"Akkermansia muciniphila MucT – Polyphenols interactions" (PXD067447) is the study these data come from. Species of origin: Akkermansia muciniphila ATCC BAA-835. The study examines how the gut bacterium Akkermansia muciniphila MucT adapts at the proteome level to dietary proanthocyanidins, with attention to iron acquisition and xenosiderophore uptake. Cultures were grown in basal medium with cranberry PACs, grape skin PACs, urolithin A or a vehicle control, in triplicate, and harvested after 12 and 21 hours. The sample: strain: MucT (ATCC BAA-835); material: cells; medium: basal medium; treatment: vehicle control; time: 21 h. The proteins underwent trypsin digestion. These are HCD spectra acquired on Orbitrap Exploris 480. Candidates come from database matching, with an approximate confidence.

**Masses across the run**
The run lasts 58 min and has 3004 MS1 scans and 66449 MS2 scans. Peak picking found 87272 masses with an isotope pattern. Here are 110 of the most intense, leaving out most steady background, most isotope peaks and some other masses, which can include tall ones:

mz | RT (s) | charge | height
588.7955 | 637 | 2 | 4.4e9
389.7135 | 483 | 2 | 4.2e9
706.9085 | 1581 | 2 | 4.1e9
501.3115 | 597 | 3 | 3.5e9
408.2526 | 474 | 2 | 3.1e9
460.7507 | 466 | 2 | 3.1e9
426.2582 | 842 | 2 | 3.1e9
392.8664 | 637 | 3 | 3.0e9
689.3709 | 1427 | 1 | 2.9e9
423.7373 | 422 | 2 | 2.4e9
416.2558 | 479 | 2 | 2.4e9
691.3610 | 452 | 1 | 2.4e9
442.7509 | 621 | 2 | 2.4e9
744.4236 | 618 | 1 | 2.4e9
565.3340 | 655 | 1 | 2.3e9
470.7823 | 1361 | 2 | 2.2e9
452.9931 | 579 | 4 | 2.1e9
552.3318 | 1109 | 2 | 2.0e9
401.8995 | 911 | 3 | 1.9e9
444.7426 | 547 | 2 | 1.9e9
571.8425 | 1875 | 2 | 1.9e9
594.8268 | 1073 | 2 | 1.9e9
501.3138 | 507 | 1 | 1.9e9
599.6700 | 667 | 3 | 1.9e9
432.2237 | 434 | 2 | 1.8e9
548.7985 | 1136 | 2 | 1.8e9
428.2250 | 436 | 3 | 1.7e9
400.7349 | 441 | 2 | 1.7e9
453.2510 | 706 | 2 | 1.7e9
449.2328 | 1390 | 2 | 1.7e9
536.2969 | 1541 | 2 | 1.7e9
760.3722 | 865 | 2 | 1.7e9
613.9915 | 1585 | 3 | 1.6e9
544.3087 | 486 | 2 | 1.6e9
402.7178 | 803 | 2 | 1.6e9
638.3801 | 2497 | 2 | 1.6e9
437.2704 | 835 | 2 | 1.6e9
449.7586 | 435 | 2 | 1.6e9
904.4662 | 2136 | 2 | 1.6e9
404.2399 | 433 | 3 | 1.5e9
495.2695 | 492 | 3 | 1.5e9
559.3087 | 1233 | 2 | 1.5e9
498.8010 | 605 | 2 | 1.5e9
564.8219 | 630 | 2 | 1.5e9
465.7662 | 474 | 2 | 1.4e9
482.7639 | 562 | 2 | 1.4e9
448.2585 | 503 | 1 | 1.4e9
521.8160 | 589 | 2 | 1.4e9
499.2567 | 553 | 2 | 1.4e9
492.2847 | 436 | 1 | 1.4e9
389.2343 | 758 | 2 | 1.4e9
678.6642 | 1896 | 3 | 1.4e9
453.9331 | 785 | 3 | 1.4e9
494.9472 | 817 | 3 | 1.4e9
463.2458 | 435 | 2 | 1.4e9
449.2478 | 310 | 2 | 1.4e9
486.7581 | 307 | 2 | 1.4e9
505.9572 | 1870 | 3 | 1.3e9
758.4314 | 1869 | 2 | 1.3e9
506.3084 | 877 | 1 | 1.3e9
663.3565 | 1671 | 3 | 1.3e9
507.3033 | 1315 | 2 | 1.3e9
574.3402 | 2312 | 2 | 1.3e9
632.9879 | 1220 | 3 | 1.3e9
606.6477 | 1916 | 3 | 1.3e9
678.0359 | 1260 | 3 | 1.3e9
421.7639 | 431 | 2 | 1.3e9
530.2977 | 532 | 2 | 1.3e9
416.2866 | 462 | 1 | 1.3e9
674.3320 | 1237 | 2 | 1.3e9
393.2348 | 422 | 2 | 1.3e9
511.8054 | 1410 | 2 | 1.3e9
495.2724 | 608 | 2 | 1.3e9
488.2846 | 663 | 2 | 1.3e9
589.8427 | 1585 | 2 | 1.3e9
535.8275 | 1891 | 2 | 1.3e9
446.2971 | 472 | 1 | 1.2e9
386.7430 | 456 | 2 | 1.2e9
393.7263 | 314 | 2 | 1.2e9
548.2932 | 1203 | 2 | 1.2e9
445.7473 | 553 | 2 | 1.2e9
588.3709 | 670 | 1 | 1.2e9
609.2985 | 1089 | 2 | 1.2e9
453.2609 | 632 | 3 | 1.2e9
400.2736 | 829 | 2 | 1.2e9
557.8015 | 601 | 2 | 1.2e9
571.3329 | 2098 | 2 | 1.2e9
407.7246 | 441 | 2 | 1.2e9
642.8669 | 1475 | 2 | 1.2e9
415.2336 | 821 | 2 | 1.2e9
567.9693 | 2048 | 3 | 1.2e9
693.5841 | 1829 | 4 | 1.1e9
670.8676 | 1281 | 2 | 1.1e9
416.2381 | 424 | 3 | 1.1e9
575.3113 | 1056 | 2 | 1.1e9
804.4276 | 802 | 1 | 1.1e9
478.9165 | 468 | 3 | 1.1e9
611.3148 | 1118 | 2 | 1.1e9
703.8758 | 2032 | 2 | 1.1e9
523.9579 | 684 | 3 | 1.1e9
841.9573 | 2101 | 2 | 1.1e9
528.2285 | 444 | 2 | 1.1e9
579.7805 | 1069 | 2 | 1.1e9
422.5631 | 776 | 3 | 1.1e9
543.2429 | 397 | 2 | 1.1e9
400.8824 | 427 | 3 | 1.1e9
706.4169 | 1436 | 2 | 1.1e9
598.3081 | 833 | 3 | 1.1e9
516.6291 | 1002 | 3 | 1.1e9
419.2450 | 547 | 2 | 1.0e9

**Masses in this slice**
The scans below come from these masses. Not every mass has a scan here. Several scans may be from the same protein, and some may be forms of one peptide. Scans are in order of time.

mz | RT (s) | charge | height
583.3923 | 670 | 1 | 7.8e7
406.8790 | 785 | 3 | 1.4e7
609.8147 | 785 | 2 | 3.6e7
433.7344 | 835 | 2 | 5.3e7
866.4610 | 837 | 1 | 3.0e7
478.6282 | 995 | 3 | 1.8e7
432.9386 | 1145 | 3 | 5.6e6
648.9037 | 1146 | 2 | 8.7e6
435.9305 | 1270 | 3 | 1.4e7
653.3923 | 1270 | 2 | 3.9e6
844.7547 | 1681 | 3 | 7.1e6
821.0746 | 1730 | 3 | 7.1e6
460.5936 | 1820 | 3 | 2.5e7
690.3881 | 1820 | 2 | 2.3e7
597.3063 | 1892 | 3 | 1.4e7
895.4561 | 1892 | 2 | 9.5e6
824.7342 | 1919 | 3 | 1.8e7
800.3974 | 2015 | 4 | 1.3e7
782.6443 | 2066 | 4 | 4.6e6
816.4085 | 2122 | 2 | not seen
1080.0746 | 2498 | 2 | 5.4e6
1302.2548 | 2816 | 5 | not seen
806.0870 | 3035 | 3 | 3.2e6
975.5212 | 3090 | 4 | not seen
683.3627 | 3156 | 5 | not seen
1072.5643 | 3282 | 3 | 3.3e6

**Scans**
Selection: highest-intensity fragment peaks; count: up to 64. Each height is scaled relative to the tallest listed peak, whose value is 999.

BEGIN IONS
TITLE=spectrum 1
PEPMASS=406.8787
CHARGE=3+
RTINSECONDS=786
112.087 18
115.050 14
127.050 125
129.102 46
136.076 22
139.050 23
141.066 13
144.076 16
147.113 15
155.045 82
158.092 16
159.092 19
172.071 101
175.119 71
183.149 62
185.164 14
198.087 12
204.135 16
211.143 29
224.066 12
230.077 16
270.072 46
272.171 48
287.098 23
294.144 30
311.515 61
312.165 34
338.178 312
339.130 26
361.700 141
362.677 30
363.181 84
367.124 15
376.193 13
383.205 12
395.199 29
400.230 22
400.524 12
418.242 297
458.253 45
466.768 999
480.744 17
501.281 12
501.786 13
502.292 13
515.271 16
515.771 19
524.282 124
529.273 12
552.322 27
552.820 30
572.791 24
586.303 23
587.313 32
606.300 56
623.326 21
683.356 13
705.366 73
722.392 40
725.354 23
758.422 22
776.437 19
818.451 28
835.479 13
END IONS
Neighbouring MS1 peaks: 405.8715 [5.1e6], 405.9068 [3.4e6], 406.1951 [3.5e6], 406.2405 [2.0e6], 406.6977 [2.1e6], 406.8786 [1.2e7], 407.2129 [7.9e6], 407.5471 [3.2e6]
Identified fragments:
y1	175.119
y4	623.326
y4^2+	312.165
y5	722.392
y5^2+	361.700
y6	835.479
y6^2+	418.242
y7^2+	466.768
y7^3+	311.515
y8^2+	524.282
b2	172.071
b3	287.098
y1-NH3	158.092
y4-NH3	606.300
y5-NH3	705.366
y6-NH3	818.451
y7-NH3^2+	458.253
y8-H2O^2+	515.271
y8-NH3^2+	515.771
y9-NH3^2+	572.791
b2-NH3	155.045
b3-NH3	270.072
b4-NH3	367.124
a2	144.076
PI-CO internal	183.149
PI internal	211.143
ND internal	230.077
PIVYRE internal	758.422
immonium R-NH3	112.087
immonium Y	136.076
Leading candidate: GNDPIVYRER
Probability: 0.99
Source protein: Glutamine amidotransferase class-II (Amuc_0458, B2UNI4)

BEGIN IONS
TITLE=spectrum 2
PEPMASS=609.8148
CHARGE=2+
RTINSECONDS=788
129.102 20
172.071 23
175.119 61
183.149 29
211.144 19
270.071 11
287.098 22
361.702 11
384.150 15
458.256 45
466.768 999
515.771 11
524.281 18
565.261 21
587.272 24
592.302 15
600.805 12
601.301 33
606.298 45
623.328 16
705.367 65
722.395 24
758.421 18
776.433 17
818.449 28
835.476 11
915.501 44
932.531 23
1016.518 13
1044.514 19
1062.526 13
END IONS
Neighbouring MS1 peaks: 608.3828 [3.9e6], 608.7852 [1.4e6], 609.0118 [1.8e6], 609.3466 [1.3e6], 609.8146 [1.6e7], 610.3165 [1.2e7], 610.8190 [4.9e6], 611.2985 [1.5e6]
The same neutral mass as scan 1, at another charge and at about the same time. Recurring here: scan 1's b3, y1, y4, y5, y5^2+, y6, y7^2+ and y8^2+.
Identified fragments:
y1	175.119
y4	623.328
y5	722.395
y5^2+	361.702
y6	835.476
y7	932.531
y7^2+	466.768
y8^2+	524.281
b2	172.071
b3	287.098
b4	384.150
b9	1044.514
y4-NH3	606.298
y5-NH3	705.367
y6-NH3	818.449
y7-NH3	915.501
y7-NH3^2+	458.256
y8-NH3^2+	515.771
b3-NH3	270.071
a9	1016.518
precursor-H2O^2+	600.805
precursor-NH3^2+	601.301
PI-CO internal	183.149
PI internal	211.144
PIVYRE internal	758.421
Leading candidate: GNDPIVYRER
Probability: 0.99
Source protein: Glutamine amidotransferase class-II (Amuc_0458, B2UNI4)

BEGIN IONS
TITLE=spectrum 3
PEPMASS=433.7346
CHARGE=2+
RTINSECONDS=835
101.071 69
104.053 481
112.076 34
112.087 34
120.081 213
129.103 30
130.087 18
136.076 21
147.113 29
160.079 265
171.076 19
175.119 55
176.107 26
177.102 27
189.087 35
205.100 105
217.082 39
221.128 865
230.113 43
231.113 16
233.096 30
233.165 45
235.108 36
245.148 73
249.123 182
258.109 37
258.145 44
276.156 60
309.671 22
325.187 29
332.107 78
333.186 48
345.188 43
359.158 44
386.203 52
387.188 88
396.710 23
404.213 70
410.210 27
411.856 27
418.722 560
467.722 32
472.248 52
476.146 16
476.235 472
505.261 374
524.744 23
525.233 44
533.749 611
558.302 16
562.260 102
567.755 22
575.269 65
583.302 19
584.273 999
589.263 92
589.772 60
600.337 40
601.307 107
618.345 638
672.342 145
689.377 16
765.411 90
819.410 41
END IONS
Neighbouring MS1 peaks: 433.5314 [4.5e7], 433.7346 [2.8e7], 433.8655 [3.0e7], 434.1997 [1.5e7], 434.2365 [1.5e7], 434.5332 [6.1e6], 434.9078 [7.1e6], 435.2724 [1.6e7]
Identified fragments:
y1	147.113
y2	276.156
y3	404.213
y4	505.261
y5	618.345
y6	765.411
b2	249.123
y1-H2O	129.103
y1-NH3	130.087
y2-H2O	258.145
y3-H2O	386.203
y3-NH3	387.188
y5-H2O	600.337
b2-H2O	231.113
a2	221.128
TQE internal	359.158
immonium Q	101.071
immonium F	120.081
Leading candidate: TFITQEK
Probability: 0.99
Source protein: Glutamine amidotransferase class-II (Amuc_0458, B2UNI4)

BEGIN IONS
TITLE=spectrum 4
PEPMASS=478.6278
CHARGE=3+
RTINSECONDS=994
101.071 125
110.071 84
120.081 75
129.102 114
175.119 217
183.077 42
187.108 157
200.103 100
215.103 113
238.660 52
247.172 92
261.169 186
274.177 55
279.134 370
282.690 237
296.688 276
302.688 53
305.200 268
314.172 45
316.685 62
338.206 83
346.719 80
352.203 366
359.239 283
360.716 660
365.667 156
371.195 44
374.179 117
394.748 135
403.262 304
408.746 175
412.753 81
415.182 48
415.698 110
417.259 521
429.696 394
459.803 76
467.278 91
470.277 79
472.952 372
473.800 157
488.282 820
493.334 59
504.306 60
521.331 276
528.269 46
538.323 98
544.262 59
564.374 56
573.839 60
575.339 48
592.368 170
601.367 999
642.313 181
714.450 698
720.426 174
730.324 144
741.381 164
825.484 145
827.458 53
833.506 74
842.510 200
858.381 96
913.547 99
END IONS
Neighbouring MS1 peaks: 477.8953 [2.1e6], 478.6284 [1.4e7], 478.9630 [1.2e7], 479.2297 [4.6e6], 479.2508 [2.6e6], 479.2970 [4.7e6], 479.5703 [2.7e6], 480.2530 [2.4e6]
Identified fragments:
y1	175.119
y3	359.239
y4	488.282
y5	601.367
y6	714.450
y7	842.510
y8	913.547
y10^2+	575.339
b4	521.331
b4^2+	261.169
b5	592.368
b5^2+	296.688
b6	720.426
b6^2+	360.716
b7	833.506
b7^2+	417.259
b8^2+	473.800
b9^2+	538.323
b10^2+	573.839
y4-H2O	470.277
y7-NH3	825.484
y7-H2O^2+	412.753
b4-NH3	504.306
b6-NH3^2+	352.203
b7-NH3^2+	408.746
a4	493.334
a5	564.374
precursor-NH3^3+	472.952
AQ internal	200.103
immonium Q	101.071
immonium H	110.071
Leading candidate: KRVHAQLLEALR
Probability: 0.99
Source protein: Glutamine amidotransferase class-II (Amuc_0458, B2UNI4)
Another precursor seems to contribute: DVVNLCHR [z=2] - b2 215.103, b3 314.172, y4 528.269, y5 642.313, y6 741.381

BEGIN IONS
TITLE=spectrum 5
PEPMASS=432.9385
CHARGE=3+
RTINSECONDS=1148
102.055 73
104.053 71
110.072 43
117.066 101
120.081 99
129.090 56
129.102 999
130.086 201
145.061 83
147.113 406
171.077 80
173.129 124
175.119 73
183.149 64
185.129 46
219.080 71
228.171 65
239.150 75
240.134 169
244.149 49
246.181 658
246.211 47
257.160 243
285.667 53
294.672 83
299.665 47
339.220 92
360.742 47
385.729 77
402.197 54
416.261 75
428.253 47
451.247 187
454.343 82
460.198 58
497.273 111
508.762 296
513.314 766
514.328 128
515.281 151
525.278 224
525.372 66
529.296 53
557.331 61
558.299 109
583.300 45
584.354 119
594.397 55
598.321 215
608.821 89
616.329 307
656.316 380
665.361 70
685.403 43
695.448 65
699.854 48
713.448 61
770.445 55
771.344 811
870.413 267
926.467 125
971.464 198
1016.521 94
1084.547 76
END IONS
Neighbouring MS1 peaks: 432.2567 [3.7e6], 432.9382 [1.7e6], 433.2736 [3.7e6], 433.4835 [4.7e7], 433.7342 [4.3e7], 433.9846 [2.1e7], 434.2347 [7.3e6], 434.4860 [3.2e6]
Identified fragments:
y1	175.119
y3	416.261
y4	513.314
y4^2+	257.160
y5	584.354
y6	685.403
b4	454.343
b5	525.372
b7	713.448
b6-H2O	594.397
b7-H2O	695.448
Leading candidate: KIVIASTAPQIR
Probability: 0.99
Source protein: Glutamine amidotransferase class-II (Amuc_0458, B2UNI4)
Another precursor seems to contribute: SGEKITVDMGRPVDVK [z=4] - b2 145.061, y1 147.113, y2 246.181, b4 402.197, b5 515.281, y5 557.331, b6 616.329, y9 1016.521

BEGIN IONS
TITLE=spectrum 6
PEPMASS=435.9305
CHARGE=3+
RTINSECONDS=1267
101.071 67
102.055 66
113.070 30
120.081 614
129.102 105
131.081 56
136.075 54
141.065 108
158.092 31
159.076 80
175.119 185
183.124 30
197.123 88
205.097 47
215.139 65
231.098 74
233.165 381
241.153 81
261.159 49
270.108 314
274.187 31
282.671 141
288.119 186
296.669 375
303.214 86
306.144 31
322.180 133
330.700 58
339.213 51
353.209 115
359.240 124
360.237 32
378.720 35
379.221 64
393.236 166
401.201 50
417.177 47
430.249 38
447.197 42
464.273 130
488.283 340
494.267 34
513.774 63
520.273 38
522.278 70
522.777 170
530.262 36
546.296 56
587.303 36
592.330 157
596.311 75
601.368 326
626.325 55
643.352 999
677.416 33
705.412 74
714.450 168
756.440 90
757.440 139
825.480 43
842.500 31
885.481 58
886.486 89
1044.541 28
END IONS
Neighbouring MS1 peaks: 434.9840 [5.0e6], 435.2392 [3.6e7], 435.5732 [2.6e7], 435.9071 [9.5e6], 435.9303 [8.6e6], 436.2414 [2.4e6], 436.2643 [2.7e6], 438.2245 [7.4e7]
Relative to scan 4, the neutral mass is about 128.09 Da lighter. Recurring here: that scan's y1, y3, y4, y5 and y6. Moved by the same mass, divided by the ion's charge: that scan's b4 to 393.236 (b3 here), b4^2+ to 197.123 (b3^2+ here), b5 to 464.273 (b4 here), b6 to 592.330 (b5 here), b6^2+ to 296.669 (b5^2+ here).
Identified fragments:
y1	175.119
y3	359.240
y4	488.283
y5	601.368
y6	714.450
b3	393.236
b3^2+	197.123
b4	464.273
b5	592.330
b5^2+	296.669
b6	705.412
b6^2+	353.209
y1-NH3	158.092
y7-NH3	825.480
b2-NH3^2+	120.081
a6	677.416
precursor-NH3^3+	430.249
immonium Q	101.071
immonium E	102.055
Leading candidate: RVHAQLLEALR
Probability: 0.99
Source protein: Glutamine amidotransferase class-II (Amuc_0458, B2UNI4)
Another precursor seems to contribute: LFGTEIPNEKR [z=3] - b2 261.159, y2 303.214, y4 546.296, y5 643.352, y6 756.440, y7 885.481

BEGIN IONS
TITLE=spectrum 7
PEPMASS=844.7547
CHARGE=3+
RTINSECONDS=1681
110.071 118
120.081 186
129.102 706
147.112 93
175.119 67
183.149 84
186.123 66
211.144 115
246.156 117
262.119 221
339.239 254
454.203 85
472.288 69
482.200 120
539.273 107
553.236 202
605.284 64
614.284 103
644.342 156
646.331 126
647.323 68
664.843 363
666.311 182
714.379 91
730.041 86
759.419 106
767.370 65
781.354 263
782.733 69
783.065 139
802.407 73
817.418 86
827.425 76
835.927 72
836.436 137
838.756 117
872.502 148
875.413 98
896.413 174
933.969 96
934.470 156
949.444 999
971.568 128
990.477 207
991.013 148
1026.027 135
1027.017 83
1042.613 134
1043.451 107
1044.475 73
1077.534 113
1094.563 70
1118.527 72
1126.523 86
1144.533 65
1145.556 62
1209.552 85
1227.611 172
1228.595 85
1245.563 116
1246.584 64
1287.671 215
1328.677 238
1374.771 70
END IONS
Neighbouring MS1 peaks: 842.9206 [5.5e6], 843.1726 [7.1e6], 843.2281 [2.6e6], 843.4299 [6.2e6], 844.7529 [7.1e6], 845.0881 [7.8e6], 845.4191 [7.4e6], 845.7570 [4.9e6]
Identified fragments:
y1	147.112
y6	781.354
y8	949.444
y9	1077.534
y9^2+	539.273
y11	1287.671
y11^2+	644.342
y16^2+	933.969
y18^2+	1026.027
y19^2+	1094.563
y21^3+	782.733
b5	482.200
b6	553.236
b7	666.311
b8	767.370
b9	896.413
b11	1144.533
b12	1245.563
y1-H2O	129.102
b11-H2O	1126.523
b12-H2O^2+	614.284
a5	454.203
precursor-H2O^3+	838.756
PL-CO internal	183.149
PL internal	211.144
PLK internal	339.239
immonium H	110.071
immonium F	120.081
y21^3+ iso1	783.065
y16^2+ iso1	934.470
Leading candidate: ADGTHAITEFTTPLKPAPC(+71.04)SFEK
Probability: 0.70
Runners-up: none of these 0.30
Source protein: Glutamine amidotransferase class-II (Amuc_0458, B2UNI4), if the peptide is right

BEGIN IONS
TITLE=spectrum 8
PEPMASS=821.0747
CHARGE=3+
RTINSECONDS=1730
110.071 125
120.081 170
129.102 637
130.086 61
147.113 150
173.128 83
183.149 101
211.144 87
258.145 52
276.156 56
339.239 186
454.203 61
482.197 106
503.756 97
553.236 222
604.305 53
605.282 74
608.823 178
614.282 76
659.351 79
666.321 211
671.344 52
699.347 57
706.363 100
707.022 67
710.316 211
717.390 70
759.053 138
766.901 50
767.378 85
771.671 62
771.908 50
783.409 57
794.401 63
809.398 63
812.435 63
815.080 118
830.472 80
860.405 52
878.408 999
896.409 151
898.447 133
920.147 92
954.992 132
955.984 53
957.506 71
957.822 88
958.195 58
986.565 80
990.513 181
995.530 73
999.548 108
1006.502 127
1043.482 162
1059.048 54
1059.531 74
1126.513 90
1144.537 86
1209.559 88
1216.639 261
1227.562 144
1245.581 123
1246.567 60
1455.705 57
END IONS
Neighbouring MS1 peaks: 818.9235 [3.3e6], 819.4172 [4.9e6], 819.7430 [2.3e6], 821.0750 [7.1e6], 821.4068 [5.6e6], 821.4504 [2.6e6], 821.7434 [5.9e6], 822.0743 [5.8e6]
Identified fragments:
y1	147.113
y2	276.156
y6	710.316
y8	878.408
y9	1006.502
y9^2+	503.756
y11	1216.639
y11^2+	608.823
y12^2+	659.351
y14^2+	783.409
y16^2+	898.447
y17^2+	954.992
y18^2+	990.513
y19^2+	1059.048
y21^3+	759.053
b5	482.197
b6	553.236
b7	666.321
b8	767.378
b9	896.409
b10	1043.482
b11	1144.537
b12	1245.581
b14	1455.705
y1-H2O	129.102
y1-NH3	130.086
y2-H2O	258.145
y8-H2O	860.405
b11-H2O	1126.513
b12-H2O	1227.562
b12-H2O^2+	614.282
a5	454.203
precursor-H2O^3+	815.080
PL-CO internal	183.149
PL internal	211.144
PLK internal	339.239
immonium H	110.071
immonium F	120.081
Leading candidate: ADGTHAITEFTTPLKPAPCSFEK
Probability: 0.99
Source protein: Glutamine amidotransferase class-II (Amuc_0458, B2UNI4)
Another precursor seems to contribute: AAAHLPRVDAIGGSSAGVIINSEVR [z=3] - y5 604.305, y6 717.390, y7 830.472, y9 986.565

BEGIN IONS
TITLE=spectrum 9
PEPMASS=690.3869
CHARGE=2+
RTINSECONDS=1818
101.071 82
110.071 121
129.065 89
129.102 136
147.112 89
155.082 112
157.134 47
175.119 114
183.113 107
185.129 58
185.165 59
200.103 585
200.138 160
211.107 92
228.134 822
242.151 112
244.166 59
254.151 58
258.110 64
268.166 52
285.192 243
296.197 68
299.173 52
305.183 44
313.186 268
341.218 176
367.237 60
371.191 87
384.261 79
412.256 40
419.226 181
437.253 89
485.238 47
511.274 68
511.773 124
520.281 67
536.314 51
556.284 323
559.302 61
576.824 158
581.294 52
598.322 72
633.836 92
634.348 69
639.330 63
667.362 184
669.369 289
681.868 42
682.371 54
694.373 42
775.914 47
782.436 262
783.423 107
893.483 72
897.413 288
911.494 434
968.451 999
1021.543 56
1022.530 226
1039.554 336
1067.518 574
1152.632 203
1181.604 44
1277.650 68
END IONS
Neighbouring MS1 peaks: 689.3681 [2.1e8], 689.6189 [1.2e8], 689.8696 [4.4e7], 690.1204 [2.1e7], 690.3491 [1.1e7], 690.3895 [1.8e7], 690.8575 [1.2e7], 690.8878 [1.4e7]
Identified fragments:
y1	147.112
y3	305.183
y4	419.226
y5	556.284
y6	669.369
y8	911.494
y9	1039.554
y9^2+	520.281
y10	1152.632
y10^2+	576.824
b2	228.134
b3	341.218
b5	598.322
y1-H2O	129.102
y8-H2O	893.483
y9-H2O	1021.543
y9-NH3	1022.530
y9-H2O^2+	511.274
y9-NH3^2+	511.773
b2-NH3	211.107
b5-NH3	581.294
b6-NH3	694.373
a2	200.138
precursor-NH3^2+	681.868
IQ internal	242.151
QE internal	258.110
IQE internal	371.191
NIQE internal	485.238
immonium Q	101.071
immonium H	110.071
precursor-NH3^2+ iso1	682.371
Leading candidate: LNIQEIIHNSAK
Probability: 0.99
Source protein: Glutamine amidotransferase class-II (Amuc_0458, B2UNI4)
Another precursor seems to contribute: GAALVADDMVYVR [z=2] - b2 129.065, y1 175.119, b3 200.103, b4 313.186, b5 412.256, y3 437.253, y5 667.362, y7 897.413, y8 968.451, y9 1067.518

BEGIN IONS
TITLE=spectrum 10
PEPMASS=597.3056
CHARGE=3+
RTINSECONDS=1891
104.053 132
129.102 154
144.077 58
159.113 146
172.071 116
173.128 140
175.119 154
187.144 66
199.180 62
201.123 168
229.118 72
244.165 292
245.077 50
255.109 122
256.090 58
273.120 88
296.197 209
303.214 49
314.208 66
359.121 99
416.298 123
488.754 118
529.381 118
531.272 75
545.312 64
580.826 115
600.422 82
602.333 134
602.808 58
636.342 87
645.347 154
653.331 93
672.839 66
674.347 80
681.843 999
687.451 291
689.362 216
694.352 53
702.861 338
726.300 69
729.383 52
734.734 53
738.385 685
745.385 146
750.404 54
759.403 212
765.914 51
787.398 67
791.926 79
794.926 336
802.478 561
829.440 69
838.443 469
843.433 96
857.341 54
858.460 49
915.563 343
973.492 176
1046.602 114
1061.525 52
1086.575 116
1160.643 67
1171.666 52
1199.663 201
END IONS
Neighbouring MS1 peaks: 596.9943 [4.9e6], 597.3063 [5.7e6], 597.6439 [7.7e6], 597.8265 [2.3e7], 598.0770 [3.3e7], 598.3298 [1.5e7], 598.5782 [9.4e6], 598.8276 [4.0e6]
Identified fragments:
y1	175.119
y2	303.214
y3	416.298
y4	529.381
y5	600.422
y6	687.451
y7	802.478
y8	915.563
y9	1046.602
y10	1160.643
y10^2+	580.826
y11^2+	645.347
y12^2+	702.861
y13^2+	759.403
y15^2+	838.443
b2	172.071
b3	273.120
y11-H2O^2+	636.342
y12-NH3^2+	694.352
y13-H2O^2+	750.404
b3-H2O	255.109
b3-NH3	256.090
b7-H2O	726.300
b8-H2O	857.341
a2	144.077
LD-CO internal	201.123
LD internal	229.118
DE internal	245.077
DEN internal	359.121
immonium M	104.053
Leading candidate: NGTLDENMLDSAILKR
Probability: 0.90
Source protein: Glutamine amidotransferase class-II (Amuc_0458, B2UNI4)
Another precursor seems to contribute: SVTRTEALDLIKDGTVSGGMIPK [z=4] - y2 244.165, y5 545.312, y6 602.333, b6 674.347, y7 689.362, b7 745.385, b9 973.492, y11 1061.525, b10 1086.575, b11 1199.663

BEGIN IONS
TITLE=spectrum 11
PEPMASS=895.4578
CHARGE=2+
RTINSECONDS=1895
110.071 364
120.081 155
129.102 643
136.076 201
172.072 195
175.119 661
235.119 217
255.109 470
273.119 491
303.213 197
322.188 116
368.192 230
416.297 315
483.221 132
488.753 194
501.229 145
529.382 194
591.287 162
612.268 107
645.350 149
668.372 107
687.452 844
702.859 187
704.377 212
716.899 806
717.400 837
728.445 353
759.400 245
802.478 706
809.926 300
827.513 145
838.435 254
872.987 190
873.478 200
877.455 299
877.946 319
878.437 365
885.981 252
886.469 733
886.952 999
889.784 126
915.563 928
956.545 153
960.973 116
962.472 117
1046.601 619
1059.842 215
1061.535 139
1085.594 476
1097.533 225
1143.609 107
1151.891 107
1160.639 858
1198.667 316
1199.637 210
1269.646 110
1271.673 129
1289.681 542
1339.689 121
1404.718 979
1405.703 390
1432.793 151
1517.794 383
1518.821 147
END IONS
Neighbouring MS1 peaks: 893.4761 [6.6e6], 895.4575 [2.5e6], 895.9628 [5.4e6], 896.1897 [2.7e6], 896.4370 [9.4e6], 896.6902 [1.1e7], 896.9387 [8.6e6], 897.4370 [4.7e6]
The same neutral mass as scan 10, at another charge and at about the same time. Shared peaks include that scan's y7, y8, y9, y10, y11^2+, y12^2+, y13^2+ and y15^2+.
Identified fragments:
y1	175.119
y2	303.213
y3	416.297
y4	529.382
y6	687.452
y7	802.478
y8	915.563
y9	1046.601
y10	1160.639
y11	1289.681
y11^2+	645.350
y12	1404.718
y12^2+	702.859
y13	1517.794
y13^2+	759.400
y14^2+	809.926
y15^2+	838.435
b2	172.072
b3	273.119
b5	501.229
y10-NH3	1143.609
y11-H2O	1271.673
b3-H2O	255.109
b4-H2O	368.192
b5-H2O	483.221
b6-H2O	612.268
precursor-NH3^2+	886.952
Leading candidate: NGTLDENMLDSAILKR
Probability: 0.99
Source protein: Glutamine amidotransferase class-II (Amuc_0458, B2UNI4)

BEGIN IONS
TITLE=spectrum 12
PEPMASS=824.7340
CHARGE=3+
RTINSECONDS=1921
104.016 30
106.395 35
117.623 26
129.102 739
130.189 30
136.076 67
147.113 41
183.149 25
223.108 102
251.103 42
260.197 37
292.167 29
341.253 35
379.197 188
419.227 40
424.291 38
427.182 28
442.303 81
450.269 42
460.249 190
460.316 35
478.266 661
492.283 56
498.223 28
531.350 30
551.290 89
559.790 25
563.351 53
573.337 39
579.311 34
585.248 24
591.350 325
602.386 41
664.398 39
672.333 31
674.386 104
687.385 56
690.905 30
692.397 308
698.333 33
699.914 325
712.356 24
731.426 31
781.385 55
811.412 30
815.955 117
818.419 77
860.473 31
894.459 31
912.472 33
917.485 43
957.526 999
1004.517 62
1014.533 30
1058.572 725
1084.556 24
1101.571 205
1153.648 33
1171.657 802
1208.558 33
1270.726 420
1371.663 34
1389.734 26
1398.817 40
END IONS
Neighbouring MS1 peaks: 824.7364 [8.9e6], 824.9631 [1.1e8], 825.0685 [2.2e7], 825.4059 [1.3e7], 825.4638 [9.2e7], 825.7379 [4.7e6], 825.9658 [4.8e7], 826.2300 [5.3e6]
Identified fragments: none made
Leading candidate: unknown
A peptide near this m/z would explain some peaks: SYKVLTPEEAASLIK [z=2] - y1 147.113, b2 251.103, y2 260.197, b3 379.197, y4 460.316, b4 478.266, y5 531.350, b5 591.350, y6 602.386, b6 692.397, y7 731.426, y8 860.473, y9 957.526, y10 1058.572, y11 1171.657, y12 1270.726, b13 1389.734, y13 1398.817

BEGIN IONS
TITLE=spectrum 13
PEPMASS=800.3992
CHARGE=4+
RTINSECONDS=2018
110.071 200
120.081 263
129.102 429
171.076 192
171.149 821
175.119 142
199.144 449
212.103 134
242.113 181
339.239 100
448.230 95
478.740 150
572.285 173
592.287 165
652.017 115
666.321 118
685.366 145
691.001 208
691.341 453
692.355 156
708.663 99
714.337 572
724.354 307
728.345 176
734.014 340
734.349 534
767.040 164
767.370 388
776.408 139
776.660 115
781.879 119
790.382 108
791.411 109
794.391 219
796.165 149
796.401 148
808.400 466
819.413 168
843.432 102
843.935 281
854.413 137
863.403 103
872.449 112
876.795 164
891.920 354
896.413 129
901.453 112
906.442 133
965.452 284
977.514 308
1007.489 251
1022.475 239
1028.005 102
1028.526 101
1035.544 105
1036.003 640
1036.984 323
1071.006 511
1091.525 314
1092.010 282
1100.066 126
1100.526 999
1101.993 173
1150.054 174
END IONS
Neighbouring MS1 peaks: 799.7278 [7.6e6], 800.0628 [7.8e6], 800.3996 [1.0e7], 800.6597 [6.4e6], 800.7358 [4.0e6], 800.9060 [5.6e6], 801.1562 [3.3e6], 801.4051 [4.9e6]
Identified fragments:
y1	175.119
y4	572.285
y5	685.366
y11^2+	724.354
y13^2+	808.400
y14^2+	872.449
y16^2+	977.514
y16^3+	652.017
b7	666.321
b8	767.370
b9	896.413
immonium H	110.071
immonium F	120.081
Leading candidate: ADGTHAITEFTTPLKPAPC(+71.04)SFEKIYFSR
Probability: 0.35
Runners-up: none of these 0.65
Source protein: Glutamine amidotransferase class-II (Amuc_0458, B2UNI4), if the peptide is right

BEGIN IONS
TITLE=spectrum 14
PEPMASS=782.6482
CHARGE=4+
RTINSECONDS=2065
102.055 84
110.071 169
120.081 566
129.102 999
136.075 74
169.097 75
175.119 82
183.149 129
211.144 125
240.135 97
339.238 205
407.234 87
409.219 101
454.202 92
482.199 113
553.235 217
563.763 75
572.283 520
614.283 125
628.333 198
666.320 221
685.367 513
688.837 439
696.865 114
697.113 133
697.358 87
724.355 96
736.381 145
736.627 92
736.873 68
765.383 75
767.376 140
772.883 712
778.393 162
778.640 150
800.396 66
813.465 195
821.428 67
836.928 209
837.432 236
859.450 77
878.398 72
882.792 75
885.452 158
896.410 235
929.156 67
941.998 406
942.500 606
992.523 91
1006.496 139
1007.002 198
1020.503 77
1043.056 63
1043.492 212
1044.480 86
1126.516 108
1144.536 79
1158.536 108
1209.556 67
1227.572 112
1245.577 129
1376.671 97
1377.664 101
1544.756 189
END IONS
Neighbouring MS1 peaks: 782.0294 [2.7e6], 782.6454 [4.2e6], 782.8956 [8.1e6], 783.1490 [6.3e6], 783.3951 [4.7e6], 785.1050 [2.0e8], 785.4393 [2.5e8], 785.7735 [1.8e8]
Compared with scan 8, this peptide measures about 666.36 Da heavier. Shared peaks include scan 8's b5, b6, b7, b8, b9, b11 and b12. Shifted by that mass, divided by the ion's charge: that scan's y1 to 813.465 (y6 here), y2 to 942.500 (y7 here), y6 to 1376.671 (y11 here), y8 to 1544.756 (y13 here), y9^2+ to 836.928 (y14^2+ here).
Identified fragments:
y1	175.119
y3	409.219
y4	572.283
y5	685.367
y6	813.465
y6^2+	407.234
y7	942.500
y11	1376.671
y11^2+	688.837
y12^2+	724.355
y13	1544.756
y13^2+	772.883
y14^2+	836.928
y16^2+	941.998
y16^3+	628.333
y17^2+	992.523
y18^2+	1043.056
y21^3+	821.428
y23^3+	882.792
b5	482.199
b6	553.235
b7	666.320
b8	767.376
b9	896.410
b11	1144.536
b12	1245.577
b9-H2O	878.398
b11-H2O	1126.516
b11-H2O^2+	563.763
b12-H2O	1227.572
b12-H2O^2+	614.283
a5	454.202
precursor-NH3^4+	778.393
PA internal	169.097
PL-CO internal	183.149
PL internal	211.144
PLK internal	339.238
immonium E	102.055
immonium H	110.071
immonium F	120.081
immonium Y	136.075
precursor-NH3^4+ iso1	778.640
y14^2+ iso1	837.432
y11 iso1	1377.664
Leading candidate: ADGTHAITEFTTPLKPAPCSFEKIYFSR
Probability: 0.99
Source protein: Glutamine amidotransferase class-II (Amuc_0458, B2UNI4)

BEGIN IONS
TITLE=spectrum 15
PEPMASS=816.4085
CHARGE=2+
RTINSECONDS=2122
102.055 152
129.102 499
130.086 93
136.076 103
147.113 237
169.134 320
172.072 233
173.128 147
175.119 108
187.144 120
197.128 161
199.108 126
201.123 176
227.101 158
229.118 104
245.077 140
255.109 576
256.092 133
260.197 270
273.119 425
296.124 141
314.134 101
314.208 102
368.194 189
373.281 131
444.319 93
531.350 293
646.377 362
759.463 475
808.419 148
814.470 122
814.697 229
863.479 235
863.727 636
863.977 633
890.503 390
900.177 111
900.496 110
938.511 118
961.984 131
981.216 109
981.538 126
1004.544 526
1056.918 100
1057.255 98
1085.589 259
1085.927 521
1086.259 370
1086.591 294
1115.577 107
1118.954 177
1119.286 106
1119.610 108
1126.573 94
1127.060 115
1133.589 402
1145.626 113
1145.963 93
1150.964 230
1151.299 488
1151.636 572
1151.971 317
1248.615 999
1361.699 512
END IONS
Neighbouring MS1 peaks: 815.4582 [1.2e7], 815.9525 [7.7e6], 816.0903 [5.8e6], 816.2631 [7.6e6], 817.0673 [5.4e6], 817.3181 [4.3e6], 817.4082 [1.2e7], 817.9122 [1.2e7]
Identified fragments:
y1	147.113
y2	260.197
y3	373.281
y4	444.319
y5	531.350
y6	646.377
y7	759.463
b2	172.072
b3	273.119
y1-H2O	129.102
y1-NH3	130.086
b3-H2O	255.109
b3-NH3	256.092
b4-H2O	368.194
Leading candidate: NGTLDE(-18.01)NM(+15.99)LDSAILK
Probability: 0.45
Runners-up: NGTLD(-18.01)ENM(+15.99)LDSAILK 0.40; none of these 0.15
Source protein: Glutamine amidotransferase class-II (Amuc_0458, B2UNI4)

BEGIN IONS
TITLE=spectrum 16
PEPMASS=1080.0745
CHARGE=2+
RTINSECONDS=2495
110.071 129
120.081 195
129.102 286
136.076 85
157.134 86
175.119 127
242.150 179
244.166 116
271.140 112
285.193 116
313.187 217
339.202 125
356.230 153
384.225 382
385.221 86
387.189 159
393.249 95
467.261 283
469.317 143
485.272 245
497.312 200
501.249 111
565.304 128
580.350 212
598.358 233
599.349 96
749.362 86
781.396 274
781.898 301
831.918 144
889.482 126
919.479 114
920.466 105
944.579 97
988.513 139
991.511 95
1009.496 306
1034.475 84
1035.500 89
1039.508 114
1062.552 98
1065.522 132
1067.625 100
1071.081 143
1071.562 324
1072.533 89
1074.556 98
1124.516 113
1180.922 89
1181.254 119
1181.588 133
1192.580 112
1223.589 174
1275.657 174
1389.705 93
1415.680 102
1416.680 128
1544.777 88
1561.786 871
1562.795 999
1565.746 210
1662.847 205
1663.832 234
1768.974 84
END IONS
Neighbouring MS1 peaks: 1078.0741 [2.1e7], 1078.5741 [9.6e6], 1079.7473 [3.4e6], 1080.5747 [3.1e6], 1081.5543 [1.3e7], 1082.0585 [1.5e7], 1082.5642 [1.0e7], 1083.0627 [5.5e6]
Identified fragments:
y4	565.304
y8	1009.496
y9	1124.516
y10	1223.589
y13	1561.786
y13^2+	781.396
y14	1662.847
y14^2+	831.918
b3	242.150
b4	313.187
b5	384.225
b6	497.312
b7	598.358
y1-H2O	129.102
b7-H2O	580.350
a2	157.134
a4	285.193
a5	356.230
a6	469.317
precursor-NH3^2+	1071.562
PQI internal	339.202
immonium F	120.081
y13^2+ iso1	781.898
y13 iso1	1562.795
Leading candidate: ALGAALTPQIVDSLEDRFDK
Probability: 0.90
Source protein: Glutamine amidotransferase class-II (Amuc_0458, B2UNI4)

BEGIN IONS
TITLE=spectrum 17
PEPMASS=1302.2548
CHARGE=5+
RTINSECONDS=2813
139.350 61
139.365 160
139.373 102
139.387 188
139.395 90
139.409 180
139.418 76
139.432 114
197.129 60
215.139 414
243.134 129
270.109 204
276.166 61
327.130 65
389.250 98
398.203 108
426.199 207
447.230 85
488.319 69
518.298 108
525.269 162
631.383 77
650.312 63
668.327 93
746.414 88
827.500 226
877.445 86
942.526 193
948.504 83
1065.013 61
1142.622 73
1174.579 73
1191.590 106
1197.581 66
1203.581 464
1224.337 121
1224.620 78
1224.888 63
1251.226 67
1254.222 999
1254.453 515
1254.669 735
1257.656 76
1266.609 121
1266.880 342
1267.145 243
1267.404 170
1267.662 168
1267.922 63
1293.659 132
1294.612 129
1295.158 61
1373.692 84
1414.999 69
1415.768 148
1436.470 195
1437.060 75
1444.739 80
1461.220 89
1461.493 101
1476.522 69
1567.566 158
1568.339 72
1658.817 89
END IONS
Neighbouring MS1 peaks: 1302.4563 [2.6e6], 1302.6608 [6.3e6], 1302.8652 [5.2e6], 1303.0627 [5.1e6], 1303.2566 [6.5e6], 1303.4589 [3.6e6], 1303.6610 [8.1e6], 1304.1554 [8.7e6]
Identified fragments: none made
Leading candidate: unknown

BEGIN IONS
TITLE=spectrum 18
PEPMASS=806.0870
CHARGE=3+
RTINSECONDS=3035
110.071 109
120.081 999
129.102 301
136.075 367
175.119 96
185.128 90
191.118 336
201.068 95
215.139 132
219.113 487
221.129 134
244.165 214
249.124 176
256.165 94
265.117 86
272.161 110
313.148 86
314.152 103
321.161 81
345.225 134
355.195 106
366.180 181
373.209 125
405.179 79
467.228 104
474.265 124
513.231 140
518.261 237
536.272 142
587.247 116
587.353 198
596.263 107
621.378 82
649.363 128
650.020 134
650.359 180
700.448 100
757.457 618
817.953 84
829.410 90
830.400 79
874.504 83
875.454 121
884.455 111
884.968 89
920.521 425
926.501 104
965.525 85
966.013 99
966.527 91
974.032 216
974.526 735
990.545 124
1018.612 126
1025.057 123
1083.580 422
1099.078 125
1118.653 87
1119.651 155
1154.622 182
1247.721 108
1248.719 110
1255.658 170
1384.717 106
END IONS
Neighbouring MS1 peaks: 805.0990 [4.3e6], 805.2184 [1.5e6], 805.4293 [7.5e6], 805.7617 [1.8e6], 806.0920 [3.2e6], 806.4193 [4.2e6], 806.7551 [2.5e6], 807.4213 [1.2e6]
Identified fragments:
y1	175.119
y3	345.225
y4	474.265
y5	587.353
y7	757.457
y8	920.521
y9	1083.580
y10	1154.622
y11	1255.658
y12	1384.717
y16^2+	884.455
b3	272.161
b4	373.209
b5	536.272
b6	649.363
y16-H2O^2+	875.454
b4-H2O	355.195
b5-H2O	518.261
a3	244.165
PNTAE internal	513.231
immonium Y	136.075
Leading candidate: SAITYIPNTAETAYYGLLEGLR
Probability: 0.99
Source protein: Glutamine amidotransferase class-II (Amuc_0458, B2UNI4)

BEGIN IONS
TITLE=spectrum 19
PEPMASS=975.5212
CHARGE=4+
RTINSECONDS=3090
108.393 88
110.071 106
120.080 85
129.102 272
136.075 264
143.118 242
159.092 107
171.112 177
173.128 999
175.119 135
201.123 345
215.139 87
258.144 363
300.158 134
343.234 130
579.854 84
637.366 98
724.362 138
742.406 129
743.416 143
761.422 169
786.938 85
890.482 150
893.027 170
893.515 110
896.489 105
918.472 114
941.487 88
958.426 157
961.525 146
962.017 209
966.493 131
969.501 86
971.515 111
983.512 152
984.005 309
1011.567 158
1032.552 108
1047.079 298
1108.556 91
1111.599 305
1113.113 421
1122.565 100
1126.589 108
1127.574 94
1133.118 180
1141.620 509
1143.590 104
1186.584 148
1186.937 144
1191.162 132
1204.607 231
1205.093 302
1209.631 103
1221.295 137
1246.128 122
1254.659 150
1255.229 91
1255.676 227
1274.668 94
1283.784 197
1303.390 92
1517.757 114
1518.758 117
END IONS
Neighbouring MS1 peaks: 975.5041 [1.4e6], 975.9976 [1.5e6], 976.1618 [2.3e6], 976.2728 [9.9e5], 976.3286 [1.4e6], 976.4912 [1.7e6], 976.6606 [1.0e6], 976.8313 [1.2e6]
Identified fragments:
y1	175.119
y10^2+	579.854
y11^2+	637.366
y14^2+	786.938
y16^2+	893.027
y20^2+	1113.113
y20^3+	742.406
y21^2+	1141.620
y21^3+	761.422
y22^2+	1191.162
b10	1126.589
b13^2+	724.362
b14	1518.758
y21-NH3^2+	1133.118
b11-H2O	1209.631
immonium H	110.071
immonium Y	136.075
Leading candidate: AQLVSHVYDLTYGAVGPEDVLVALDDSIVRGTTLRR
Probability: 0.45
Runners-up: AQLVSHVYDLTYGAVGPEDVLVAIDDSIVRGTTLRR 0.45
Source protein: Glutamine amidotransferase class-II (Amuc_0458, B2UNI4)

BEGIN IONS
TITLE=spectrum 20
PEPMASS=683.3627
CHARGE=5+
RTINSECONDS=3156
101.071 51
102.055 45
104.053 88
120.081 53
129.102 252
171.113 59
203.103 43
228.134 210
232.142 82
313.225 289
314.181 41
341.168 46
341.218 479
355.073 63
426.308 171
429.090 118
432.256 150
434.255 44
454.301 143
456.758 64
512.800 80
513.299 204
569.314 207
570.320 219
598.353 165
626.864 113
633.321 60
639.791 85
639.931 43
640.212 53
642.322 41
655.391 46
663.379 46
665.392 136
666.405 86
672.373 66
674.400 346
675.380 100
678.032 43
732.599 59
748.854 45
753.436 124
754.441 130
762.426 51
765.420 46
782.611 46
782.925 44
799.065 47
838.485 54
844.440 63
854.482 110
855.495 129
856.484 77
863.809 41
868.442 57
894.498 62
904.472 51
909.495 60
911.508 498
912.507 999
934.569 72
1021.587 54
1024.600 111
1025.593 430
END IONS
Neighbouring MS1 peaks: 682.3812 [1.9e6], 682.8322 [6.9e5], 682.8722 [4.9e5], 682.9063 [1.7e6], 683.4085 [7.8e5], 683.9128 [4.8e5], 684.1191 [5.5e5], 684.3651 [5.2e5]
Identified fragments: none made
Leading candidate: none found

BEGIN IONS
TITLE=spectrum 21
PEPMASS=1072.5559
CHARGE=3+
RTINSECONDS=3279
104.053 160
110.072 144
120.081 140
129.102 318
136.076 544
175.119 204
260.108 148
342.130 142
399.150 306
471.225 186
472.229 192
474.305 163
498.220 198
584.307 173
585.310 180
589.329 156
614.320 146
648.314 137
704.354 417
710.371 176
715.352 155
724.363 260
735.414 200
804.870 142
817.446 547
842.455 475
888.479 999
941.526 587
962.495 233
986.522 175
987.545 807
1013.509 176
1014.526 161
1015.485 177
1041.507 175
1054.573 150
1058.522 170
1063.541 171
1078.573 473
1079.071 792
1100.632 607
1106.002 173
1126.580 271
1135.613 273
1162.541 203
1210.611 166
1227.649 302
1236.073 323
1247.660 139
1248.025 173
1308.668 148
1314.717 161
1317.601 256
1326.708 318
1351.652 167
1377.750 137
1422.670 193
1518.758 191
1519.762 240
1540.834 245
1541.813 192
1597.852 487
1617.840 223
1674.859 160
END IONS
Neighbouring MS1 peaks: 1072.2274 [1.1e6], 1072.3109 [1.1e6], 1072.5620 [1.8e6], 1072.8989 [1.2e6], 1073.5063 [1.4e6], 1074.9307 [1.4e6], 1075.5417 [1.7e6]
Identified fragments:
y1	175.119
y4	474.305
y5	589.329
y6	704.354
y7	817.446
y8	888.479
y9	987.545
y10	1100.632
y12	1314.717
y14	1540.834
y15	1597.852
b7	735.414
b9	1013.509
b10	1126.580
b11	1227.649
b11^2+	614.320
b13^2+	724.363
b14	1518.758
b15	1617.840
b16	1674.859
b11-NH3	1210.611
b13-H2O^2+	715.352
b24-NH3^2+	1247.660
PED internal	342.130
GPED internal	399.150
immonium H	110.072
immonium Y	136.076
b14 iso1	1519.762
Leading candidate: AQLVSHVYDLTYGAVGPEDVLVALDDSIVR via the M+1 peak
Probability: 0.50
Runners-up: AQLVSHVYDLTYGAVGPEDVLVAIDDSIVR via the M+1 peak 0.50
Source protein: Glutamine amidotransferase class-II (Amuc_0458, B2UNI4)

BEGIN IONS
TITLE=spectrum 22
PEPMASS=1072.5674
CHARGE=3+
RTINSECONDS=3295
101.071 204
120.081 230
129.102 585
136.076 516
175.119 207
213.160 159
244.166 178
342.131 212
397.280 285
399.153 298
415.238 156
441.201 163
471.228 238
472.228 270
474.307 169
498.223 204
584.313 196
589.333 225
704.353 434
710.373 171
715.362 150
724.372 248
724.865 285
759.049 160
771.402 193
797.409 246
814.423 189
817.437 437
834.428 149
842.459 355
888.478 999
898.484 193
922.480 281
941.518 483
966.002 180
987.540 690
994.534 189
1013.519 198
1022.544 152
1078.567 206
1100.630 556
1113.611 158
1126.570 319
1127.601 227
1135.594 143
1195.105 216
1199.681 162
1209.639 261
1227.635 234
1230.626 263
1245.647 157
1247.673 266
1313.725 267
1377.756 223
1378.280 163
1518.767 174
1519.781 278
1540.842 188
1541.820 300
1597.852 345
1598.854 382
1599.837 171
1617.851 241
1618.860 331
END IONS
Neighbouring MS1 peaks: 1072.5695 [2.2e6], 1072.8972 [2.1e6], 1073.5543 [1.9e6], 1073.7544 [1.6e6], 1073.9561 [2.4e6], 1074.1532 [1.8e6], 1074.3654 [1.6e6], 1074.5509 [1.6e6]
Identified fragments:
y1	175.119
y4	474.307
y5	589.333
y6	704.353
y7	817.437
y8	888.478
y9	987.540
y10	1100.630
y11	1199.681
y14	1540.842
y15	1597.852
y19^2+	994.534
b8	898.484
b9	1013.519
b10	1126.570
b11	1227.635
b13^2+	724.372
b14	1518.767
b15	1617.851
b11-H2O	1209.639
b13-H2O^2+	715.362
b15-H2O	1599.837
LV internal	213.160
PED internal	342.131
LVAL internal	397.280
GPED internal	399.153
PEDV internal	441.201
immonium Q	101.071
immonium Y	136.076
b14 iso1	1519.781
y15 iso1	1598.854
b15 iso1	1618.860
Leading candidate: AQLVSHVYDLTYGAVGPEDVLVALDDSIVR via the M+1 peak
Probability: 0.50
Runners-up: AQLVSHVYDLTYGAVGPEDVLVAIDDSIVR via the M+1 peak 0.50
Source protein: Glutamine amidotransferase class-II (Amuc_0458, B2UNI4)

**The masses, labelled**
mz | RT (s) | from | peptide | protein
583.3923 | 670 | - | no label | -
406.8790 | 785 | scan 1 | GNDPIVYRER | Glutamine amidotransferase class-II (B2UNI4)
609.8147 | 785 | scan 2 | GNDPIVYRER | Glutamine amidotransferase class-II (B2UNI4)
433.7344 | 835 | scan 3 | TFITQEK | Glutamine amidotransferase class-II (B2UNI4)
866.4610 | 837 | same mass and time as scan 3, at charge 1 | TFITQEK | Glutamine amidotransferase class-II (B2UNI4)
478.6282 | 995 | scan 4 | KRVHAQLLEALR | Glutamine amidotransferase class-II (B2UNI4)
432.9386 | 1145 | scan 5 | KIVIASTAPQIR | Glutamine amidotransferase class-II (B2UNI4)
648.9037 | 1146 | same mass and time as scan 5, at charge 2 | KIVIASTAPQIR | Glutamine amidotransferase class-II (B2UNI4)
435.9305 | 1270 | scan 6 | RVHAQLLEALR | Glutamine amidotransferase class-II (B2UNI4)
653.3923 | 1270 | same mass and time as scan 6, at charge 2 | RVHAQLLEALR | Glutamine amidotransferase class-II (B2UNI4)
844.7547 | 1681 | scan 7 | ADGTHAITEFTTPLKPAPC(+71.04)SFEK (uncertain) | Glutamine amidotransferase class-II (B2UNI4), if the peptide is right
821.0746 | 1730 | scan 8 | ADGTHAITEFTTPLKPAPCSFEK | Glutamine amidotransferase class-II (B2UNI4)
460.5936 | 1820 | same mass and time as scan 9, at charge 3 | LNIQEIIHNSAK | Glutamine amidotransferase class-II (B2UNI4)
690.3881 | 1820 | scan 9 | LNIQEIIHNSAK | Glutamine amidotransferase class-II (B2UNI4)
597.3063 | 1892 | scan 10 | NGTLDENMLDSAILKR | Glutamine amidotransferase class-II (B2UNI4)
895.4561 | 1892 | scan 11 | NGTLDENMLDSAILKR | Glutamine amidotransferase class-II (B2UNI4)
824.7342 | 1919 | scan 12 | no label | -
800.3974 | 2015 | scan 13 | ADGTHAITEFTTPLKPAPC(+71.04)SFEKIYFSR (only a guess) | Glutamine amidotransferase class-II (B2UNI4), if the peptide is right
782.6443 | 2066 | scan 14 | ADGTHAITEFTTPLKPAPCSFEKIYFSR | Glutamine amidotransferase class-II (B2UNI4)
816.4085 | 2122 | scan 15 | NGTLDE(-18.01)NM(+15.99)LDSAILK (site uncertain) | Glutamine amidotransferase class-II (B2UNI4)
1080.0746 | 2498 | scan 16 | ALGAALTPQIVDSLEDRFDK | Glutamine amidotransferase class-II (B2UNI4)
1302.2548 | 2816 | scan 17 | no label | -
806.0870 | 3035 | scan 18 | SAITYIPNTAETAYYGLLEGLR | Glutamine amidotransferase class-II (B2UNI4)
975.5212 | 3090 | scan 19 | AQLVSHVYDLTYGAVGPEDVLVALDDSIVRGTTLRR (I or L uncertain) | Glutamine amidotransferase class-II (B2UNI4)
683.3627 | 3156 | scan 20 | no label | -
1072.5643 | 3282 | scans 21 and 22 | AQLVSHVYDLTYGAVGPEDVLVALDDSIVR via the M+1 peak (I or L uncertain) | Glutamine amidotransferase class-II (B2UNI4)

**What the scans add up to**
- Scans 1, 2, 3, 4, 5, 6, 8, 9, 10, 11, 14, 15, 16, 18, 19, 21 and 22: 14 peptides of Glutamine amidotransferase class-II (Amuc_0458, B2UNI4). These scans cover residues 220-231, 302-339, 341-382, 387-414, 430-436, 439-474 and 487-498 of its 639 residues. Scans 7 and 13 may belong here too.